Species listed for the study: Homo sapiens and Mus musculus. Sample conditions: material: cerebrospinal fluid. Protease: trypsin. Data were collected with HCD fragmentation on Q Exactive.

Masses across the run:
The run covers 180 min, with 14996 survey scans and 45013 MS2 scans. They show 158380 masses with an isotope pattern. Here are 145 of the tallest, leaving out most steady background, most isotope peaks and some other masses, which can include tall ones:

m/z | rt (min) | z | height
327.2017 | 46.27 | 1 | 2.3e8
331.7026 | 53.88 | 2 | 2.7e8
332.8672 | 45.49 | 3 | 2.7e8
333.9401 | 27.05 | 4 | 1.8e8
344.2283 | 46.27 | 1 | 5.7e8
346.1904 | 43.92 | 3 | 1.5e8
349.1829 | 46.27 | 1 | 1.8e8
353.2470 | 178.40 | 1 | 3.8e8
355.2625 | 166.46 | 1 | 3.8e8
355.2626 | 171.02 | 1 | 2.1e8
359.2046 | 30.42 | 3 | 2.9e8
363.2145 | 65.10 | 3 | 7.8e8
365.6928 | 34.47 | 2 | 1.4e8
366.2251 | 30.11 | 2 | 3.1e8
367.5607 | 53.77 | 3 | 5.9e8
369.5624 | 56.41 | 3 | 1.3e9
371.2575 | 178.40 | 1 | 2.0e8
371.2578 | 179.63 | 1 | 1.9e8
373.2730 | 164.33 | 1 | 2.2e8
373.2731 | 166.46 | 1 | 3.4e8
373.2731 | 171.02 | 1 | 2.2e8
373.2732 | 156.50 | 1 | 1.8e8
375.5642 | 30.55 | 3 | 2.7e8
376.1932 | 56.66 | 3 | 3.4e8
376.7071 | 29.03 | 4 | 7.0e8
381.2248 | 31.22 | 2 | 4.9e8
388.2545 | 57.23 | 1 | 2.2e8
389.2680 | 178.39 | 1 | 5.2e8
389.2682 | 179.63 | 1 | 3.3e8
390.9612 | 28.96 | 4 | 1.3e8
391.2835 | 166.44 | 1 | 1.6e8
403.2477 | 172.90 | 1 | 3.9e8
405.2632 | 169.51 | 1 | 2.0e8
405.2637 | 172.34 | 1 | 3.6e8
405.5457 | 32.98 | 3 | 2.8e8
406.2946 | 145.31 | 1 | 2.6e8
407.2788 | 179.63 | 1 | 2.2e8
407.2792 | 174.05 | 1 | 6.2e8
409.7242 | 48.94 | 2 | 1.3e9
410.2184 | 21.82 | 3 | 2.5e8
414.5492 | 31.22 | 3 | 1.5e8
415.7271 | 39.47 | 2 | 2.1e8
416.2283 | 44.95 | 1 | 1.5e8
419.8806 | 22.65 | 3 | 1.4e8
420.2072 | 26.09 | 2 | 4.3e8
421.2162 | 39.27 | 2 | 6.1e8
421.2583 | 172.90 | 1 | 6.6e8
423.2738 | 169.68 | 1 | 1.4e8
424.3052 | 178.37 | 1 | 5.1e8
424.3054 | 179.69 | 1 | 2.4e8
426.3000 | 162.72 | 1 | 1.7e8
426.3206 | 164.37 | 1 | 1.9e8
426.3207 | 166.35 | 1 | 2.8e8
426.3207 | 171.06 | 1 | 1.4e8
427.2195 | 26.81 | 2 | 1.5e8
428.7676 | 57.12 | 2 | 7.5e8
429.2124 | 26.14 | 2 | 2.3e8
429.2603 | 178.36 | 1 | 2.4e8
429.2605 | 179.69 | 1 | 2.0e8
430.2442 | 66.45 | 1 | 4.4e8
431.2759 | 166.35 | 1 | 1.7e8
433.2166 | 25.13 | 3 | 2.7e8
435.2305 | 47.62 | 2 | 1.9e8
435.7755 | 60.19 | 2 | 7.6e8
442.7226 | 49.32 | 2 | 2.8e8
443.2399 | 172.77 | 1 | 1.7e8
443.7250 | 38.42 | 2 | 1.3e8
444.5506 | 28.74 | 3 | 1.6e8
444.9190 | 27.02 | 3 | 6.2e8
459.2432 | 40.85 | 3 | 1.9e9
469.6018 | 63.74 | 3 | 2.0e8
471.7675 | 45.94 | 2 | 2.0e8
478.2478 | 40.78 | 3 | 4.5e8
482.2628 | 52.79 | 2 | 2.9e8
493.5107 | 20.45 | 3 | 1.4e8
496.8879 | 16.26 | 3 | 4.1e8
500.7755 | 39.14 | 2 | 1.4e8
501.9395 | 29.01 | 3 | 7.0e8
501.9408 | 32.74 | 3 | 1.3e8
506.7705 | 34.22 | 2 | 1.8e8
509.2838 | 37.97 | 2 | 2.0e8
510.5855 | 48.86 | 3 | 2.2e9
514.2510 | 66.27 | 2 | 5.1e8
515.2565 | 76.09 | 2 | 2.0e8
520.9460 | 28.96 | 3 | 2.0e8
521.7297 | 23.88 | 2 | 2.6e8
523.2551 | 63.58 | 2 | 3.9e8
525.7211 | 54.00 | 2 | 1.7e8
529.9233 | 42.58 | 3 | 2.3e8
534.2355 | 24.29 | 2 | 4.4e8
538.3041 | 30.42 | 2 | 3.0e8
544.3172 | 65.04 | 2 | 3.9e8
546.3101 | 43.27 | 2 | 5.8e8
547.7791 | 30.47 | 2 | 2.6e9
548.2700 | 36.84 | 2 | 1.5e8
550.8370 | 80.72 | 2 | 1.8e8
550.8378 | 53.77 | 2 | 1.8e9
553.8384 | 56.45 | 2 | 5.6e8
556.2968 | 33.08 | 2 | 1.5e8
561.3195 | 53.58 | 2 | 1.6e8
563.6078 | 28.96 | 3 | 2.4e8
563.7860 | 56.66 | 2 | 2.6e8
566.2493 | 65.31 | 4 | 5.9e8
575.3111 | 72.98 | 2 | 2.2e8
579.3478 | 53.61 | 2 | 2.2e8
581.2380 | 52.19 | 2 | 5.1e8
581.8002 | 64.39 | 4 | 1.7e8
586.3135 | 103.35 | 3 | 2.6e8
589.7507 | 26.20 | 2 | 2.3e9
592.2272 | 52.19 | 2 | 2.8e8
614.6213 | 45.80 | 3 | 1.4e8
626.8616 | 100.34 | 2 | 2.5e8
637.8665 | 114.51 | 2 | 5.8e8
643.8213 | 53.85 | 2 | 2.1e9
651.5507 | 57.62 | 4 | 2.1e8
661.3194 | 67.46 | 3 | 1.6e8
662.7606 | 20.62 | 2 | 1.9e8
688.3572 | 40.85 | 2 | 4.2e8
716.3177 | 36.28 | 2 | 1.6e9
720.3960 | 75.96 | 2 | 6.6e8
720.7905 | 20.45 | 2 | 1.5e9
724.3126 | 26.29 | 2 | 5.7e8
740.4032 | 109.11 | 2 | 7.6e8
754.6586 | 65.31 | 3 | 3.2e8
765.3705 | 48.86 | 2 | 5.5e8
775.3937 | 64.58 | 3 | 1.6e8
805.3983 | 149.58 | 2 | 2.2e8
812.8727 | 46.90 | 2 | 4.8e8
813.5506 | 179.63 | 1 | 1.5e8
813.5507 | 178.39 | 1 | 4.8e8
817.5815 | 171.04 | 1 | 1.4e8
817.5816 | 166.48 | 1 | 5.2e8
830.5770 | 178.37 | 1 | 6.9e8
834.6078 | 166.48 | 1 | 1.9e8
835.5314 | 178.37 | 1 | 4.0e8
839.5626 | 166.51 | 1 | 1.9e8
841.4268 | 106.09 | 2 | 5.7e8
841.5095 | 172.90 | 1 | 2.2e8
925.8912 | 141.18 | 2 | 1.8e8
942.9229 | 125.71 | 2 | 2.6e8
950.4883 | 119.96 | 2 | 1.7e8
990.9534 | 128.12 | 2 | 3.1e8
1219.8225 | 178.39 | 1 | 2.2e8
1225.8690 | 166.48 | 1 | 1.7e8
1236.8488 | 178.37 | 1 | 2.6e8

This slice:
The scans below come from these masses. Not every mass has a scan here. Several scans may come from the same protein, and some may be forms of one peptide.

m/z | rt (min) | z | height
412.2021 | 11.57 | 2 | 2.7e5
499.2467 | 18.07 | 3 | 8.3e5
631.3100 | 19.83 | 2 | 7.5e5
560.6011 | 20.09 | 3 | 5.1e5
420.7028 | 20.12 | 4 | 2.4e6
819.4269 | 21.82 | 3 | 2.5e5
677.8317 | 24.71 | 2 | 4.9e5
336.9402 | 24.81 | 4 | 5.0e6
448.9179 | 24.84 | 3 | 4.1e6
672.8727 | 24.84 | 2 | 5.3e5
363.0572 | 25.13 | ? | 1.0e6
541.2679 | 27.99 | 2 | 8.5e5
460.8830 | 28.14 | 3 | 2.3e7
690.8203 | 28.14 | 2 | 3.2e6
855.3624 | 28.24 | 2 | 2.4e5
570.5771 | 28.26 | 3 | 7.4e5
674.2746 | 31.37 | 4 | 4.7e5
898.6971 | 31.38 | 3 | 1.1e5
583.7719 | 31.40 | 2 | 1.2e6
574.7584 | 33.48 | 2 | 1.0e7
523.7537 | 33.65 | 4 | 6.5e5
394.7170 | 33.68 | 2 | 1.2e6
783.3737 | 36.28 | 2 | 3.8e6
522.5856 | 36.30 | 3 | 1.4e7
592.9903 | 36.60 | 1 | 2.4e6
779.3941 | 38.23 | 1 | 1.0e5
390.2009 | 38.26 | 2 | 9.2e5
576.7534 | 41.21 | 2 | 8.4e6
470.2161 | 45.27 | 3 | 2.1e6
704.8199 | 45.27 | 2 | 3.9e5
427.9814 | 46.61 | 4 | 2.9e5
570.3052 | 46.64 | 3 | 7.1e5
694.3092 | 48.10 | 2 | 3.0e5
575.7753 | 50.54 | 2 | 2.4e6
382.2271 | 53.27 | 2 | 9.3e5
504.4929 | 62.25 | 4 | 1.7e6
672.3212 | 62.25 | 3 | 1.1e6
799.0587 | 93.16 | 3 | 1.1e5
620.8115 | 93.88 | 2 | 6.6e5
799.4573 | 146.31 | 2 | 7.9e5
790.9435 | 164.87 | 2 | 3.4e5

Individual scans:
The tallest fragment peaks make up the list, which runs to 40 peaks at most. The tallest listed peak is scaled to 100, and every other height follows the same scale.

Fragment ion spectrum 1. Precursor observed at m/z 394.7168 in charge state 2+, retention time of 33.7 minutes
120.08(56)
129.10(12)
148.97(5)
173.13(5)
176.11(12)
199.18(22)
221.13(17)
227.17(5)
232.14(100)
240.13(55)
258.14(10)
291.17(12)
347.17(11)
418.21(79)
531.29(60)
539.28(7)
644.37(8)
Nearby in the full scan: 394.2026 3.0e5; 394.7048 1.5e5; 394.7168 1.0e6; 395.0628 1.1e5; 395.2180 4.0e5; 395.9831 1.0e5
Fragment matches:
y2 232.14
y4 418.21
y5 531.29
b3-H2O 240.13
y3 347.17
b3 258.14
y6 644.37
b6-H2O 539.28
What it could be:
* GSLLADGR - 99%
From: Ceruloplasmin (Cp, Q61147)

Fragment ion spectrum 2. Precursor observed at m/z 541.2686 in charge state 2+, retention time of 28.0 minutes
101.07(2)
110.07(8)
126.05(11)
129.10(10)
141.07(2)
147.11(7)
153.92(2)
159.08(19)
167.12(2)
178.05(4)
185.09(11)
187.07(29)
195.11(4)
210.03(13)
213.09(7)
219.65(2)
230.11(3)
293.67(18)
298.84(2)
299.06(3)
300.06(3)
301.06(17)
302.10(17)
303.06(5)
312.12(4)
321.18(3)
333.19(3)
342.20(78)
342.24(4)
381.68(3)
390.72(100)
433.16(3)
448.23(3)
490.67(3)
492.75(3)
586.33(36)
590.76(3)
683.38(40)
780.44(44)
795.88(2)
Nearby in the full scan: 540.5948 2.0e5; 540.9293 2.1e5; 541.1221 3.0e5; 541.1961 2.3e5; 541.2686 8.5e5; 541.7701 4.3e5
Fragment matches:
y8²⁺ 390.72
y7²⁺ 342.20
y8 780.44
y7 683.38
y6 586.33
b2 187.07
a2 159.08
y6²⁺ 293.67
b3 302.10
int. DP-CO 185.09
int. DP 213.09
int. PP 195.11
y9²⁺ 448.23
y3 333.19
int. PP-CO 167.12
What it could be:
* DADPPPGVASR - 99%
From: Beta-1,3-N-acetylglucosaminyltransferase lunatic fringe (Lfng, O09010)

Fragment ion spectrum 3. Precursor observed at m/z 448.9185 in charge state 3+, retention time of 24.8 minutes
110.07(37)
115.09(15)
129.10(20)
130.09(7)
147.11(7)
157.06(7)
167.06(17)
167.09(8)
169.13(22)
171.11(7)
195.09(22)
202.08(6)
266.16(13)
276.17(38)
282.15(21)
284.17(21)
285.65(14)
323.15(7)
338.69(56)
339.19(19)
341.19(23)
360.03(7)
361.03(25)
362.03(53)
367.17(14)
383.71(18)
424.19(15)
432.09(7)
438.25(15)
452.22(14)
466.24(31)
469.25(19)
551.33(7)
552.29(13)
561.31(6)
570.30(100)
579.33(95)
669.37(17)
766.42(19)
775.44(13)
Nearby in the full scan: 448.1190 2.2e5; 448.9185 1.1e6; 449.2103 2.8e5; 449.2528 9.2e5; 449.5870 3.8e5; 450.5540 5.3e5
Fragment matches:
y5 570.30
b6 579.33
b7²⁺ 338.69
immonium H 110.07
b5 466.24
y3 341.19
int. GH 195.09
y2 284.17
y1-H2O 129.10
y7 766.42
y4 469.25
y7²⁺ 383.71
y6 669.37
int. TQGH 424.19
a5 438.25
b4 367.17
y4-NH3 452.22
y5²⁺ 285.65
y2-H2O 266.16
y5-H2O 552.29
b8 775.44
int. GH-CO 167.09
y1-NH3 130.09
y1 147.11
a6 551.33
int. QGH 323.15
b6-H2O 561.31
What it could be:
* AGTHVLPVTQGHK - 99%
From: Alpha-2-macroglobulin-P (A2m, Q6GQT1)

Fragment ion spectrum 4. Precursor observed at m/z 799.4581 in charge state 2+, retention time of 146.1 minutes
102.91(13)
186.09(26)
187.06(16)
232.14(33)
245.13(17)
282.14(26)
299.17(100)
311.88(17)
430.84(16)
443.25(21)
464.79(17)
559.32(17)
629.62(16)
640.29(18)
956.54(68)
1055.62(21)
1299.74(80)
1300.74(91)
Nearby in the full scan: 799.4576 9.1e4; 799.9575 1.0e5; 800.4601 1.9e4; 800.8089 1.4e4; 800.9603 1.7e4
Fragment matches:
b3 299.17
y12 isotope 1300.74
y12 1299.74
y9 956.54
y2 232.14
b2 186.09
b3-NH3 282.14
y10 1055.62
int. PF 245.13
y5 559.32
What it could be:
* QGIPFVGQVLLVDGR - 90%
From: Alpha-2-macroglobulin-P (A2m, Q6GQT1)

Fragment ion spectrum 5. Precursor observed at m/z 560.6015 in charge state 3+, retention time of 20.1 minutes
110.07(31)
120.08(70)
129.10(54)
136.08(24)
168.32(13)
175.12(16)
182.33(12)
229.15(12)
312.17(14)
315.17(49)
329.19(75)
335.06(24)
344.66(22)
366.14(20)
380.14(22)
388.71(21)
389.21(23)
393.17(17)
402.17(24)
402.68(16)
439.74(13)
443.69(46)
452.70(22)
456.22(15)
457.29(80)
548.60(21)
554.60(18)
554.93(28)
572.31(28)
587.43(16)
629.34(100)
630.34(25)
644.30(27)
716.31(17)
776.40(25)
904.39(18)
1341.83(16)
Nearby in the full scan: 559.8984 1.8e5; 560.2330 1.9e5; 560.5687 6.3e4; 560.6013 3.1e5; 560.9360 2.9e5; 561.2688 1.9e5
Fragment matches:
y6 629.34
y4 457.29
y3 329.19
immonium F 120.08
y6²⁺ 315.17
b8-H2O²⁺ 443.69
immonium H 110.07
prec-NH3³⁺ 554.93
y5 572.31
y7 776.40
immonium Y 136.08
b7²⁺ 402.17
b8²⁺ 452.70
y7²⁺ 388.71
prec-H2O³⁺ 554.60
b8 904.39
b6 716.31
b7-H2O²⁺ 393.17
y1 175.12
y4²⁺ 229.15
What it could be:
* HRDGSYSTFGDKPGR - 99%
From: Alpha-2-macroglobulin-P (A2m, Q6GQT1)

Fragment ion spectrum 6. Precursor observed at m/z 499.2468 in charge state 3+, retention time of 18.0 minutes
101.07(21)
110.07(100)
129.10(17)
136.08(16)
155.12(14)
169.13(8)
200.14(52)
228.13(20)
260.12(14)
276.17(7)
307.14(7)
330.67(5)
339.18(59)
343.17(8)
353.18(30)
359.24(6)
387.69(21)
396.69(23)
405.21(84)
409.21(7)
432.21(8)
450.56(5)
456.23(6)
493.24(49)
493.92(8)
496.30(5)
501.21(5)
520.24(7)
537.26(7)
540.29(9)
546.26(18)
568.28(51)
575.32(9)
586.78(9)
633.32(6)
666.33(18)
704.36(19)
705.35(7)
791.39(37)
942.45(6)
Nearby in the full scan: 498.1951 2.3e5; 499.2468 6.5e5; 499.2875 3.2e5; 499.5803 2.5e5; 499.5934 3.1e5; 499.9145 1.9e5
Fragment matches:
prec-H2O³⁺ 493.24
b7 791.39
y7²⁺ 353.18
y8²⁺ 396.69
immonium Q 101.07
b7-NH3²⁺ 387.69
b6 704.36
y1-H2O 129.10
int. TTG 260.12
b5-NH3 540.29
y7 705.35
What it could be:
* KMPLSM[Oxidation]SNTTGGQK - 35%
* KM[Oxidation]PLSMSNTTGGQK - 25%
The fragments leave the site open.
From: Ubiquitin carboxyl-terminal hydrolase 29 (Usp29, Q9ES63), if the peptide is right

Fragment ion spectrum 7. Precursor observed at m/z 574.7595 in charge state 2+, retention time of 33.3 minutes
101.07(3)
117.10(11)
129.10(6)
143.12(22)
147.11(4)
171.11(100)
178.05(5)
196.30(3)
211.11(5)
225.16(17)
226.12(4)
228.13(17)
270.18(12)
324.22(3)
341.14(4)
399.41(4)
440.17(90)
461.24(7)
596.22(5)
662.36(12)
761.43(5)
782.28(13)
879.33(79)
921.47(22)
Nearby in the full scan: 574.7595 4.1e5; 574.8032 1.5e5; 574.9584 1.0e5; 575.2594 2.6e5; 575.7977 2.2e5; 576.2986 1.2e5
Fragment matches:
b2 171.11
y7²⁺ 440.17
y7 879.33
a2 143.12
y6 782.28
b3 270.18
y1-H2O 129.10
y4 596.22
y1 147.11
What it could be:
* VAVPGEC[Carbamidomethyl]C[Carbamidomethyl]EK - 99%
From: CCN family member 3 (Ccn3, Q64299)

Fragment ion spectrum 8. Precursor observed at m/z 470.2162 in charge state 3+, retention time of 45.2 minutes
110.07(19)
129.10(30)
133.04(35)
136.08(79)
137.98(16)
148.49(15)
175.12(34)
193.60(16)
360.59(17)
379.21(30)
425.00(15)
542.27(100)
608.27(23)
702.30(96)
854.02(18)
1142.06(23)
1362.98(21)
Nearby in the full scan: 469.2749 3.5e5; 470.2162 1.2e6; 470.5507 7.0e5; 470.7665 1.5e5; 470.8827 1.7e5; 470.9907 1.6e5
Fragment matches:
y4 542.27
y5 702.30
immonium Y 136.08
immonium C(cam) 133.04
y1 175.12
y3 379.21
b5 608.27
What it could be:
* YKDSNVC[Carbamidomethyl]YGFR - 99%
From: Alpha-2-macroglobulin-P (A2m, Q6GQT1)

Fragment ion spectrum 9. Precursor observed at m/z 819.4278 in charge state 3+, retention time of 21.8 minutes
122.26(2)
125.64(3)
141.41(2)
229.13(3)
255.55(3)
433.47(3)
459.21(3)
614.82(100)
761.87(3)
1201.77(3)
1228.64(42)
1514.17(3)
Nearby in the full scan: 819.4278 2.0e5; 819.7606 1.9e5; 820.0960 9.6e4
Fragment matches: no ion series assigned
What it could be: not identified

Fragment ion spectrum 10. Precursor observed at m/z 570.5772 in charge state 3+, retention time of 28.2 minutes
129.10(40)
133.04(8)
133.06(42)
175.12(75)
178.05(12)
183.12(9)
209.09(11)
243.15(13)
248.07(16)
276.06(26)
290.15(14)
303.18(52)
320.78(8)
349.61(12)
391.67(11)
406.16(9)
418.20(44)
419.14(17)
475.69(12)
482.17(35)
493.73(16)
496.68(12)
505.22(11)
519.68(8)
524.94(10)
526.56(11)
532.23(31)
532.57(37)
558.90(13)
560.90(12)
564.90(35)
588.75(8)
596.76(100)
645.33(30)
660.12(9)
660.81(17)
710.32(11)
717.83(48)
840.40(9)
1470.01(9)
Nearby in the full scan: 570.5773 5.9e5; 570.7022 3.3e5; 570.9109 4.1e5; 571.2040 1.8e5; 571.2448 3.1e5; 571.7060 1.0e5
Fragment matches:
y10²⁺ 596.76
y1 175.12
y12²⁺ 717.83
y3 418.20
y13³⁺ isotope 532.57
prec-NH3³⁺ 564.90
y13³⁺ 532.23
y5 645.33
b2 276.06
y11²⁺ 660.81
a2 248.07
y2 290.15
int. NK 243.15
y6²⁺ 391.67
immonium C(cam) 133.04
What it could be:
* DC[Carbamidomethyl]NKPSPEDNIQDR plus a sodium ion in place of a proton (+21.982 Da), site not determined - 90%
From: Ceruloplasmin (Cp, Q61147)

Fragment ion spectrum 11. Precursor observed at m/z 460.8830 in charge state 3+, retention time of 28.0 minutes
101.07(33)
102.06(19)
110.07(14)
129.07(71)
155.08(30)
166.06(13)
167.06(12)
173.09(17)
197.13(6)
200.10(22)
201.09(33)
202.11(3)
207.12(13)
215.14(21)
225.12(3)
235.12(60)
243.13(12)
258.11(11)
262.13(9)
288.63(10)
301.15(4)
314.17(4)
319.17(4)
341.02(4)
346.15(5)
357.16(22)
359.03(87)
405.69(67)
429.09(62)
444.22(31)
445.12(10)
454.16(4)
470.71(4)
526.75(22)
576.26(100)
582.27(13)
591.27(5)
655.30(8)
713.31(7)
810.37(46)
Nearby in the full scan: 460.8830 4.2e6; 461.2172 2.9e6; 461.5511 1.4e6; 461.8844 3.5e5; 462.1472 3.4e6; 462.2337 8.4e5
Fragment matches:
y5 576.26
b2 129.07
y7²⁺ 405.69
int. PH 235.12
y7 810.37
int. AE 201.09
a2 101.07
y9²⁺ 526.75
y6²⁺ 357.16
b3 200.10
int. EL-CO 215.14
immonium E 102.06
int. AE-CO 173.09
immonium H 110.07
int. PH-CO 207.12
y10-H2O²⁺ 582.27
int. EL 243.13
int. GAE 258.11
y5²⁺ 288.63
y12²⁺ 655.30
y6 713.31
y10²⁺ 591.27
int. AEL 314.17
y3 319.17
int. EL-H2O 225.12
What it could be:
* AGAELEPHPC[Carbamidomethyl]SGR - 99%
From: Hypocretin neuropeptide precursor (Hcrt, O55241)

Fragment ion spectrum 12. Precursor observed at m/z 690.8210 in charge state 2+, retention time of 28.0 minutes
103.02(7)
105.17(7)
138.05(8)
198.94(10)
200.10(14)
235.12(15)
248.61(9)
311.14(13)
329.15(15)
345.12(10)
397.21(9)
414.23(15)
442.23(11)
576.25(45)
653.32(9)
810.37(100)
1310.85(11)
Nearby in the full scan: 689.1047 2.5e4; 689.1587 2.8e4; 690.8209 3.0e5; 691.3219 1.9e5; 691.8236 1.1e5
The same neutral mass as scan 11, in a different charge state and at about the same time. Shared peaks include that scan's b3, y5 and y7.
Fragment matches:
y7 810.37
y5 576.25
int. PH 235.12
a5 414.23
b4 329.15
b3 200.10
b4-H2O 311.14
b5 442.23
int. PC[Carbamidomethyl]S 345.12
What it could be:
* AGAELEPHPC[Carbamidomethyl]SGR - 90%
From: Hypocretin neuropeptide precursor (Hcrt, O55241)

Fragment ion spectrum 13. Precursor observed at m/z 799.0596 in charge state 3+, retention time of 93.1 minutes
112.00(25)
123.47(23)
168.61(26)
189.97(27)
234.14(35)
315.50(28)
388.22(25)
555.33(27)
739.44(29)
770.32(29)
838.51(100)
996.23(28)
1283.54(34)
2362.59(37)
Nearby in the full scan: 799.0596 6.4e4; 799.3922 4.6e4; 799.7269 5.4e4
Fragment matches:
y8 838.51
y2 234.14
b15-H2O²⁺ 770.32
y7 739.44
y5 555.33
What it could be:
* [Gln->pyro-Glu]-QQNSHGGFSSTQDTVVALHALSK - 60%
From: Alpha-2-macroglobulin-P (A2m, Q6GQT1), if the peptide is right

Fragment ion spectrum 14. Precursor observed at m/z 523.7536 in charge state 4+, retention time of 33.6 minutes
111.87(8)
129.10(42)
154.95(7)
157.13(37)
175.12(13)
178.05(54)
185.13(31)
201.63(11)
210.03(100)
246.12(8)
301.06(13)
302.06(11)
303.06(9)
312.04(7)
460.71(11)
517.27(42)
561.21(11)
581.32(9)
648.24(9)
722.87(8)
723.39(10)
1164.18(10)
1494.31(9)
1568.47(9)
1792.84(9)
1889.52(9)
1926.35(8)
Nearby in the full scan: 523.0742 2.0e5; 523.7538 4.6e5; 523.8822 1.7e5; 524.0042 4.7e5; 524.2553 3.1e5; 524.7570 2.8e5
Fragment matches:
y8²⁺ 517.27
y1 175.12
y3²⁺ 201.63
b4 561.21
b5 648.24
y9²⁺ 581.32
What it could be:
* REDC[Carbamidomethyl]SPADKPYIEEARR - 90%
From: Carboxymethylenebutenolidase homolog (Cmbl, Q8R1G2)

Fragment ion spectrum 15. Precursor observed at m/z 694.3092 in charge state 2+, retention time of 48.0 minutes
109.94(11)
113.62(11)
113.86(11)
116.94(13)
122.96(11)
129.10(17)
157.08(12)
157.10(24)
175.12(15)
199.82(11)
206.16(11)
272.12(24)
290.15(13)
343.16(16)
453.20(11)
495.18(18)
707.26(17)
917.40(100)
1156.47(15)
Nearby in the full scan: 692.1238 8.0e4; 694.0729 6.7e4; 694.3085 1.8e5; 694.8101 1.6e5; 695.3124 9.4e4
Fragment matches:
y7 917.40
b3 272.12
b2 157.10
y3 495.18
y5 707.26
a2 129.10
b4 343.16
y1 175.12
b5-H2O 453.20
What it could be:
* GVDAQPLPDC[Carbamidomethyl]C[Carbamidomethyl]R - 99%
From: Hypocretin neuropeptide precursor (Hcrt, O55241)

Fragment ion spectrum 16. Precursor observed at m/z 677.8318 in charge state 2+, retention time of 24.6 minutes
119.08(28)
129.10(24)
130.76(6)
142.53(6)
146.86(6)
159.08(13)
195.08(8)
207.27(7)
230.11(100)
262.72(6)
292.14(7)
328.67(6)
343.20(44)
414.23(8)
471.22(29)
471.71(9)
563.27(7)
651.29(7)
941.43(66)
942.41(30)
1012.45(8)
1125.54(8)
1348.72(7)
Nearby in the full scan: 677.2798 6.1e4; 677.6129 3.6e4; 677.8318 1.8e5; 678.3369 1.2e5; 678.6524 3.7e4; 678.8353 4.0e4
Fragment matches:
b2 230.11
y7 941.43
b3 343.20
y7²⁺ 471.22
y9 1125.54
b4 414.23
y8 1012.45
y9²⁺ 563.27
int. PH[Carbamidomethyl] 292.14
What it could be:
* TQLAPH[Carbamidomethyl]SEQMR - 20%
* TQLAPHSE[Carbamidomethyl]QMR - 15%
The fragments leave the site open.
From: Apolipoprotein A-I (Apoa1, Q00623), if the peptide is right

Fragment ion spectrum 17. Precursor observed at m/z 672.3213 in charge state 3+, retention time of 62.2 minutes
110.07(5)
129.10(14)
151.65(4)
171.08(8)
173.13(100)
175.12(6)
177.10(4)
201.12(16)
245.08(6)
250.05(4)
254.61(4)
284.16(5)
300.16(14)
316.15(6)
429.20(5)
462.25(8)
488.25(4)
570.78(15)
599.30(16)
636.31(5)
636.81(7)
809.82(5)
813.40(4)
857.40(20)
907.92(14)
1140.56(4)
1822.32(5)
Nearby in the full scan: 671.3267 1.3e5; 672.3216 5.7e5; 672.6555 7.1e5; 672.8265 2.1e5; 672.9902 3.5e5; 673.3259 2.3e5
Fragment matches:
a2 173.13
b2 201.12
y4 599.30
y4²⁺ 300.16
y15²⁺ 907.92
y3 462.25
y10²⁺ isotope 636.81
int. DE 245.08
y1 175.12
b3 316.15
y10²⁺ 636.31
immonium H 110.07
What it could be:
* SLDEEAVKEDNSVHWTR - 90%
From: Alpha-2-macroglobulin-P (A2m, Q6GQT1)

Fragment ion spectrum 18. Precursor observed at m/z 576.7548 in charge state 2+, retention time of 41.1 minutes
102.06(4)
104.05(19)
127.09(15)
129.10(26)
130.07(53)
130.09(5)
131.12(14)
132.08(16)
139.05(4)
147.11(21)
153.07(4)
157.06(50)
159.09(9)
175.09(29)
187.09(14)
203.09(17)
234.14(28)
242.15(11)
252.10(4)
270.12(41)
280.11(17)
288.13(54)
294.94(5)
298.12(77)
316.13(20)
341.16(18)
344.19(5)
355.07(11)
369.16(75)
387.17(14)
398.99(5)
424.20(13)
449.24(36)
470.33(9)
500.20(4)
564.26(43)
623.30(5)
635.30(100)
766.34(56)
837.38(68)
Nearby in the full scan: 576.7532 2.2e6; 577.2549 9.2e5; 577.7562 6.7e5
Fragment matches:
y6 635.30
b2-H2O 298.12
b3-H2O 369.16
y8 837.38
y7 766.34
a2 288.13
y5 564.26
y4 449.24
int. AM-CO 175.09
y2 234.14
y1-H2O 129.10
y1 147.11
b2 316.13
immonium M 104.05
int. AM 203.09
b3 387.17
immonium W 159.09
y1-NH3 130.09
y3-H2O 344.19
b4-H2O 500.20
a1 102.06
What it could be:
* EWAMADSQSK - 99%
From: Amyloid beta precursor like protein 1 (Aplp1, Q03157)

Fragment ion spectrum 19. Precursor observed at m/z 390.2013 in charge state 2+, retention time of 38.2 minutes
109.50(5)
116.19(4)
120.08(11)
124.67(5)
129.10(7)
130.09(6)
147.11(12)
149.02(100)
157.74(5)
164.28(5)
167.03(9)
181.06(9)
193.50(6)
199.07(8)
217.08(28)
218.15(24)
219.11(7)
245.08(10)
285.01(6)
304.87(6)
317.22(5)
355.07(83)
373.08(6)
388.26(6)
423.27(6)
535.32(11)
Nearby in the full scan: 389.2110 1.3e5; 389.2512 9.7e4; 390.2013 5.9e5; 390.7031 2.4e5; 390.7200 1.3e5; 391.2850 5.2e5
Fragment matches:
a2 217.08
y2 218.15
y1 147.11
immonium F 120.08
y5 535.32
b2 245.08
y1-H2O 129.10
y4 388.26
y1-NH3 130.09
y3 317.22
What it could be:
* DEFAVAK - 99%
From: Alpha-2-macroglobulin-P (A2m, Q6GQT1)

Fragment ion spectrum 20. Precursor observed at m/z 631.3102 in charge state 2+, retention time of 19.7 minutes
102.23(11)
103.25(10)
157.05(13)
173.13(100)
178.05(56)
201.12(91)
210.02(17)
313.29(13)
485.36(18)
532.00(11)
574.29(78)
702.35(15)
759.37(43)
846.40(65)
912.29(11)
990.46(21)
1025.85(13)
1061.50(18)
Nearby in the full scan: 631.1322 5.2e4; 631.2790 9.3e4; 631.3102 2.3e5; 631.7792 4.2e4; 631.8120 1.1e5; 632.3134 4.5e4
Fragment matches:
a2 173.13
b2 201.12
y6 574.29
y10 846.40
y9 759.37
y12 990.46
y13 1061.50
y8 702.35
What it could be:
* SLAGSSGGAPASGSR - 90%
From: Beta-1,3-N-acetylglucosaminyltransferase lunatic fringe (Lfng, O09010)

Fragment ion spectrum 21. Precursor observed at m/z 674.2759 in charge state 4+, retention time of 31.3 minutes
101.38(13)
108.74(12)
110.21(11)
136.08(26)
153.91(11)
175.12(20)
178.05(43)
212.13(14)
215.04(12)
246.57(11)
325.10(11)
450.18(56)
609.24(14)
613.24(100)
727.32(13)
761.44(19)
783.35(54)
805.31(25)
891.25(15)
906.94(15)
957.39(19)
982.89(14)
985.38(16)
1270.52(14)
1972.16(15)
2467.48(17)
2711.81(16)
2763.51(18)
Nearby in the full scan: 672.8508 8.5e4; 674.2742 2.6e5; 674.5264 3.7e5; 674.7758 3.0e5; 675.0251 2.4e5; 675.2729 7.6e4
Fragment matches:
y4 613.24
y3 450.18
y6 783.35
immonium Y 136.08
b13²⁺ 805.31
y1 175.12
What it could be:
* QRGESC[Carbamidomethyl]SEM[Oxidation]RPC[Carbamidomethyl]DQSSGLYC[Carbamidomethyl]DR - 90%
From: CCN family member 3 (Ccn3, Q64299)

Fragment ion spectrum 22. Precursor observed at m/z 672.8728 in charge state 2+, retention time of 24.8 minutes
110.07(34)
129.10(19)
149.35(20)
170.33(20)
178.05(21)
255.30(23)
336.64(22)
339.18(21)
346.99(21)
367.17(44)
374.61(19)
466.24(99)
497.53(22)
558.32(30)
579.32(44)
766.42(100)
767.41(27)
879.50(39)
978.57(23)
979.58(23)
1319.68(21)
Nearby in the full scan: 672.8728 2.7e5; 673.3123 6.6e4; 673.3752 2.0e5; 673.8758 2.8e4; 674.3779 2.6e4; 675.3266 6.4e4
The same neutral mass as scan 3, at another charge and at about the same time. Recurring here: that scan's b4, b5, b6 and y7.
Fragment matches:
y7 766.42
b5 466.24
b4 367.17
b6 579.32
y8 879.50
immonium H 110.07
y10²⁺ 558.32
y9 978.57
a4 339.18
y1-H2O 129.10
What it could be:
* AGTHVLPVTQGHK - 90%
From: Alpha-2-macroglobulin-P (A2m, Q6GQT1)

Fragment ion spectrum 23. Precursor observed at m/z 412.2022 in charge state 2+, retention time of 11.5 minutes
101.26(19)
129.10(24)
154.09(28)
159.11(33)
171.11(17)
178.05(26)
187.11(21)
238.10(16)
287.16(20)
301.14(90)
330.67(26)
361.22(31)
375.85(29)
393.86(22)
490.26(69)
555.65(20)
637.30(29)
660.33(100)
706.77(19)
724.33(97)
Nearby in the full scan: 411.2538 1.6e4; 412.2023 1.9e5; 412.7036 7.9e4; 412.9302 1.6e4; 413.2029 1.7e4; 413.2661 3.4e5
Fragment matches:
y6-CH4SO 660.33
y6 724.33
y4 490.26
a2 159.11
y3 361.22
y5 637.30
b2 187.11
What it could be:
* VSM[Oxidation]ESVR - 99%
From: Alpha-2-macroglobulin-P (A2m, Q6GQT1)

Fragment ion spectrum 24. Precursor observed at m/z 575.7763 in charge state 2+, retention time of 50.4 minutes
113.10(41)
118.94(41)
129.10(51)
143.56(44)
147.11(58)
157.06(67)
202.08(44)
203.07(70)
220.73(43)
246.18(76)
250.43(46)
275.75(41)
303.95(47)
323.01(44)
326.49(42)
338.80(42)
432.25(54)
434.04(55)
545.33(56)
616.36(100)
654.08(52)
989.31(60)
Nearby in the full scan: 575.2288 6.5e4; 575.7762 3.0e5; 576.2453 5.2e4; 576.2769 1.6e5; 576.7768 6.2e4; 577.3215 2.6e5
Fragment matches:
y6 616.36
y2 246.18
b2 203.07
y1 147.11
y5 545.33
y4 432.25
y1-H2O 129.10
What it could be:
* SDSNMAIADVK - 99%
From: Alpha-2-macroglobulin-P (A2m, Q6GQT1)

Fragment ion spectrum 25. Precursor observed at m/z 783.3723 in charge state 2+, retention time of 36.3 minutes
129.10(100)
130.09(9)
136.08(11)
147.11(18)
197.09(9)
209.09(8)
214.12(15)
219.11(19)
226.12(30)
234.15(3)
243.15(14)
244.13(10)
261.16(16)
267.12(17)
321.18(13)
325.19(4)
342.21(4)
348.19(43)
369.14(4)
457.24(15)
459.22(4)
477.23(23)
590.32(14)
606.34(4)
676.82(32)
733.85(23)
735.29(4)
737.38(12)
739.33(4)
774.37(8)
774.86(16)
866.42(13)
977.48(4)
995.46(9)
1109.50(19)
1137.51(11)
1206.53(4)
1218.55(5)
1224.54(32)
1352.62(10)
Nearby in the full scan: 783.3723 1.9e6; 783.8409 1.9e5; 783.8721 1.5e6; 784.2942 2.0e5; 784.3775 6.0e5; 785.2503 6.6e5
Fragment matches:
y1-H2O 129.10
y3 348.19
y11²⁺ 676.82
y10 1224.54
y12²⁺ 733.85
y4 477.23
y9 1109.50
y1 147.11
prec-NH3²⁺ 774.86
y2 261.16
b4 457.24
b2 214.12
y5 590.32
y2-H2O 243.15
y7 866.42
y6 737.38
y11 1352.62
y2-NH3 244.13
y8 995.46
b2-NH3 197.09
y1-NH3 130.09
prec-H2O²⁺ 774.37
b10 1218.55
y4-H2O 459.22
b3 342.21
b3-NH3 325.19
y10-H2O 1206.53
What it could be:
* VNKDNEEFLESNK - 90%
From: Ceruloplasmin (Cp, Q61147)

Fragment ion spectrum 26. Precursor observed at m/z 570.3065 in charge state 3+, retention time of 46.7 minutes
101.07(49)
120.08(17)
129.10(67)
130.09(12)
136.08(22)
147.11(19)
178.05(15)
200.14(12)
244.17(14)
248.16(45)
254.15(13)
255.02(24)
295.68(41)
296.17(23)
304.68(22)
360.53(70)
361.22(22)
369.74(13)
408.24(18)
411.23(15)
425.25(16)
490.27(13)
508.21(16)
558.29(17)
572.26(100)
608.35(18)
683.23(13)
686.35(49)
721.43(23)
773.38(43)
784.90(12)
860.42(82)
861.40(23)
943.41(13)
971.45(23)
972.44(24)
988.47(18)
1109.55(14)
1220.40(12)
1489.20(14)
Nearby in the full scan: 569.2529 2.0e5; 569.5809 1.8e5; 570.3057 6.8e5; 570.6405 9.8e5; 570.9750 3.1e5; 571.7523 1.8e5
Fragment matches:
y8 860.42
y1-H2O 129.10
immonium Q 101.07
y6 686.35
y2 248.16
y7 773.38
b6-H2O²⁺ 295.68
y9-NH3 isotope 972.44
y9-NH3 971.45
b7 721.43
b6²⁺ 304.68
b7²⁺ 361.22
immonium Y 136.08
y1 147.11
y9 988.47
b6 608.35
b4 408.24
y4 558.29
immonium F 120.08
b8²⁺ 425.25
y3 411.23
b5²⁺ 254.15
b5-NH3 490.27
b2 200.14
y1-NH3 130.09
What it could be:
* KAAHVTIQSSGAFYTK - 99%
From: Alpha-2-macroglobulin-P (A2m, Q6GQT1)

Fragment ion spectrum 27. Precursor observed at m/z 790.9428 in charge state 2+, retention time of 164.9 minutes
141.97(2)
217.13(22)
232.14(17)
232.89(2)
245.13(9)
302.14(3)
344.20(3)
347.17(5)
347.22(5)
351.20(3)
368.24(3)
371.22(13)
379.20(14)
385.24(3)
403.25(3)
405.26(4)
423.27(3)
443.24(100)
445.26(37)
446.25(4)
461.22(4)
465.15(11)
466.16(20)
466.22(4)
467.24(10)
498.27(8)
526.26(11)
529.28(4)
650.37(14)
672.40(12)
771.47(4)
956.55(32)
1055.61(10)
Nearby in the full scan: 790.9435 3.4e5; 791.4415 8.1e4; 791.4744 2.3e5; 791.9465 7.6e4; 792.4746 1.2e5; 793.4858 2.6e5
Against scan 4, this peptide measures about 17.03 Da lighter. Recurring here: scan 4's y2, y9 and y10.
Fragment matches:
y9 956.55
y2 232.14
b4 379.20
y12²⁺ 650.37
y6 672.40
b5 526.26
y10 1055.61
a5 498.27
y3 347.17
y7 771.47
int. PFVGQ 529.28
a4 351.20
int. PFV 344.20
What it could be:
* [Gln->pyro-Glu]-QGIPFVGQVLLVDGR - 99%
From: Alpha-2-macroglobulin-P (A2m, Q6GQT1)

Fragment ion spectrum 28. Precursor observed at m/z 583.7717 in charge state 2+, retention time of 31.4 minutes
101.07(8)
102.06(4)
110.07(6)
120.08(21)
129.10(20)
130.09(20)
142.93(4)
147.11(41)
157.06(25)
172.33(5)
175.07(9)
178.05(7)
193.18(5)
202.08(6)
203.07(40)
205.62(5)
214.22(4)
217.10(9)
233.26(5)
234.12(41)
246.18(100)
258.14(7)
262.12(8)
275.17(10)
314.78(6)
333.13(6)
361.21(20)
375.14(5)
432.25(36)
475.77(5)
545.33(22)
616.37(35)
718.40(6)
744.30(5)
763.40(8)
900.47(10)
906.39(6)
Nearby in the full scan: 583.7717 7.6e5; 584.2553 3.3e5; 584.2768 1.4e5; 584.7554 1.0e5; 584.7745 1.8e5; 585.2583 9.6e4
Relative to scan 24, this peptide measures about 15.99 Da heavier. Recurring here: that scan's b2, y1, y2, y4, y5 and y6.
Fragment matches:
y2 246.18
y1 147.11
b2 203.07
y4 432.25
y6 616.37
y5 545.33
y1-NH3 130.09
y1-H2O 129.10
y3 361.21
a2 175.07
y7 763.40
int. SN 202.08
int. NM[Oxidation]A 333.13
What it could be:
* SDSNM[Oxidation]AIADVK - 99%
From: Alpha-2-macroglobulin-P (A2m, Q6GQT1)

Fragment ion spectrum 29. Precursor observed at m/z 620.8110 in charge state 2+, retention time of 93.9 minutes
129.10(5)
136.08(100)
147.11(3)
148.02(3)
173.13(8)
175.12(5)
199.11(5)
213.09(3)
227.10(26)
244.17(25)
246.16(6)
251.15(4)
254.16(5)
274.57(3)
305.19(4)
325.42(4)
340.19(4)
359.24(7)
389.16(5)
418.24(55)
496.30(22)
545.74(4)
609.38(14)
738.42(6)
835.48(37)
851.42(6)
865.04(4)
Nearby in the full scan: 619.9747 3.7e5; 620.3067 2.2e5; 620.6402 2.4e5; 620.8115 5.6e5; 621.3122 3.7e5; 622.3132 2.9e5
Fragment matches:
immonium Y 136.08
y7²⁺ 418.24
y7 835.48
int. PE 227.10
y4 496.30
y5 609.38
y3 359.24
y2 246.16
y6 738.42
y1 175.12
int. PE-CO 199.11
y5²⁺ 305.19
int. LH 251.15
What it could be:
* [Gln->pyro-Glu]-QMYPELHIAR - 99%
From: Amyloid beta precursor like protein 1 (Aplp1, Q03157)

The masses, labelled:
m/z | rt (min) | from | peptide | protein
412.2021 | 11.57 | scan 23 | VSM[Oxidation]ESVR | A2m
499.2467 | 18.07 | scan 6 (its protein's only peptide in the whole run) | KMPLSM[Oxidation]SNTTGGQK (only a guess) | Usp29, if the peptide is right (rests on one peptide)
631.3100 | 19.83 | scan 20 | SLAGSSGGAPASGSR | Lfng
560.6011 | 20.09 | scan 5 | HRDGSYSTFGDKPGR | A2m
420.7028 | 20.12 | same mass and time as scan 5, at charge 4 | HRDGSYSTFGDKPGR | A2m
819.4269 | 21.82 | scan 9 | not assigned | -
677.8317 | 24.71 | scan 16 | TQLAPH[Carbamidomethyl]SEQMR (only a guess) | Apoa1, if the peptide is right
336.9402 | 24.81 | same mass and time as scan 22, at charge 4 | AGTHVLPVTQGHK | A2m
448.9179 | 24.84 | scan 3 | AGTHVLPVTQGHK | A2m
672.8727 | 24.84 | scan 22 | AGTHVLPVTQGHK | A2m
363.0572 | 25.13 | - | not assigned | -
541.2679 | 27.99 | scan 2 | DADPPPGVASR | Lfng
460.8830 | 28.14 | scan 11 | AGAELEPHPC[Carbamidomethyl]SGR | Hcrt
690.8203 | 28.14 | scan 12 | AGAELEPHPC[Carbamidomethyl]SGR | Hcrt
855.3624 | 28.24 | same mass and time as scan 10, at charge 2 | DC[Carbamidomethyl]NKPSPEDNIQDR with a sodium ion in place of a proton (+21.982 Da) (unlocalised) | Cp
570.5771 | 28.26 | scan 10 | DC[Carbamidomethyl]NKPSPEDNIQDR with a sodium ion in place of a proton (+21.982 Da); the site is not settled | Cp
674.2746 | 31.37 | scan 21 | QRGESC[Carbamidomethyl]SEM[Oxidation]RPC[Carbamidomethyl]DQSSGLYC[Carbamidomethyl]DR | Ccn3
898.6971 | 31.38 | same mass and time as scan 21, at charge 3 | QRGESC[Carbamidomethyl]SEM[Oxidation]RPC[Carbamidomethyl]DQSSGLYC[Carbamidomethyl]DR | Ccn3
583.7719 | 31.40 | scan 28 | SDSNM[Oxidation]AIADVK | A2m
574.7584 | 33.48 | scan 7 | VAVPGEC[Carbamidomethyl]C[Carbamidomethyl]EK | Ccn3
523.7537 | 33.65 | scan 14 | REDC[Carbamidomethyl]SPADKPYIEEARR | Cmbl
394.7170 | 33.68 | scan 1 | GSLLADGR | Cp
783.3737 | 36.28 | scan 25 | VNKDNEEFLESNK | Cp
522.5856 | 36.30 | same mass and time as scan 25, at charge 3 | VNKDNEEFLESNK | Cp
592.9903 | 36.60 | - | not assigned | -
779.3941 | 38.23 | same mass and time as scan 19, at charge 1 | DEFAVAK | A2m
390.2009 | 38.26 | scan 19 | DEFAVAK | A2m
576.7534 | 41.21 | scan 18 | EWAMADSQSK | Aplp1
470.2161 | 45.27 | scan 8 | YKDSNVC[Carbamidomethyl]YGFR | A2m
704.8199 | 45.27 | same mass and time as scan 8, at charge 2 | YKDSNVC[Carbamidomethyl]YGFR | A2m
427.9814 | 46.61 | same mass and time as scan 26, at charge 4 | KAAHVTIQSSGAFYTK | A2m
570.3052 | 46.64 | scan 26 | KAAHVTIQSSGAFYTK | A2m
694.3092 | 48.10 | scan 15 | GVDAQPLPDC[Carbamidomethyl]C[Carbamidomethyl]R | Hcrt
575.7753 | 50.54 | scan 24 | SDSNMAIADVK | A2m
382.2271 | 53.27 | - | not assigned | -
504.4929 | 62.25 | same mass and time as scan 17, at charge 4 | SLDEEAVKEDNSVHWTR | A2m
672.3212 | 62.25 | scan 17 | SLDEEAVKEDNSVHWTR | A2m
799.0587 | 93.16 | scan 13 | [Gln->pyro-Glu]-QQNSHGGFSSTQDTVVALHALSK (uncertain) | A2m, if the peptide is right
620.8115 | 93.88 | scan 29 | [Gln->pyro-Glu]-QMYPELHIAR | Aplp1
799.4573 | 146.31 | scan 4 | QGIPFVGQVLLVDGR | A2m
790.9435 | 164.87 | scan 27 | [Gln->pyro-Glu]-QGIPFVGQVLLVDGR | A2m

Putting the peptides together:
- Scans 1, 10 and 25: 3 peptides of Ceruloplasmin (Cp, Q61147). These scans cover residues 355-368, 558-565 and 940-952 of its 1061 residues.
- Scans 2 and 20: 2 peptides of Beta-1,3-N-acetylglucosaminyltransferase lunatic fringe (Lfng, O09010). These scans cover residues 44-58 and 86-96 of its 378 residues.
- Scans 3, 4, 5, 8, 17, 19, 22, 23, 24, 26, 27 and 28: 9 peptides of Alpha-2-macroglobulin-P (A2m, Q6GQT1). These scans cover residues 69-75, 367-381, 431-441, 514-526, 1020-1034, 1169-1185, 1274-1289, 1374-1384 and 1456-1462 of its 1474 residues. Scan 13 may belong here too.
- Scans 7 and 21: 2 peptides of CCN family member 3 (Ccn3, Q64299). These scans cover residues 64-85 and 155-164 of its 354 residues.
- Scans 11, 12 and 15: 2 peptides of Hypocretin neuropeptide precursor (Hcrt, O55241). These scans cover residues 29-40 and 100-112 of its 130 residues.
- Scans 18 and 29: 2 peptides of Amyloid beta precursor like protein 1 (Aplp1, Q03157). These scans cover residues 97-106 and 335-344 of its 654 residues.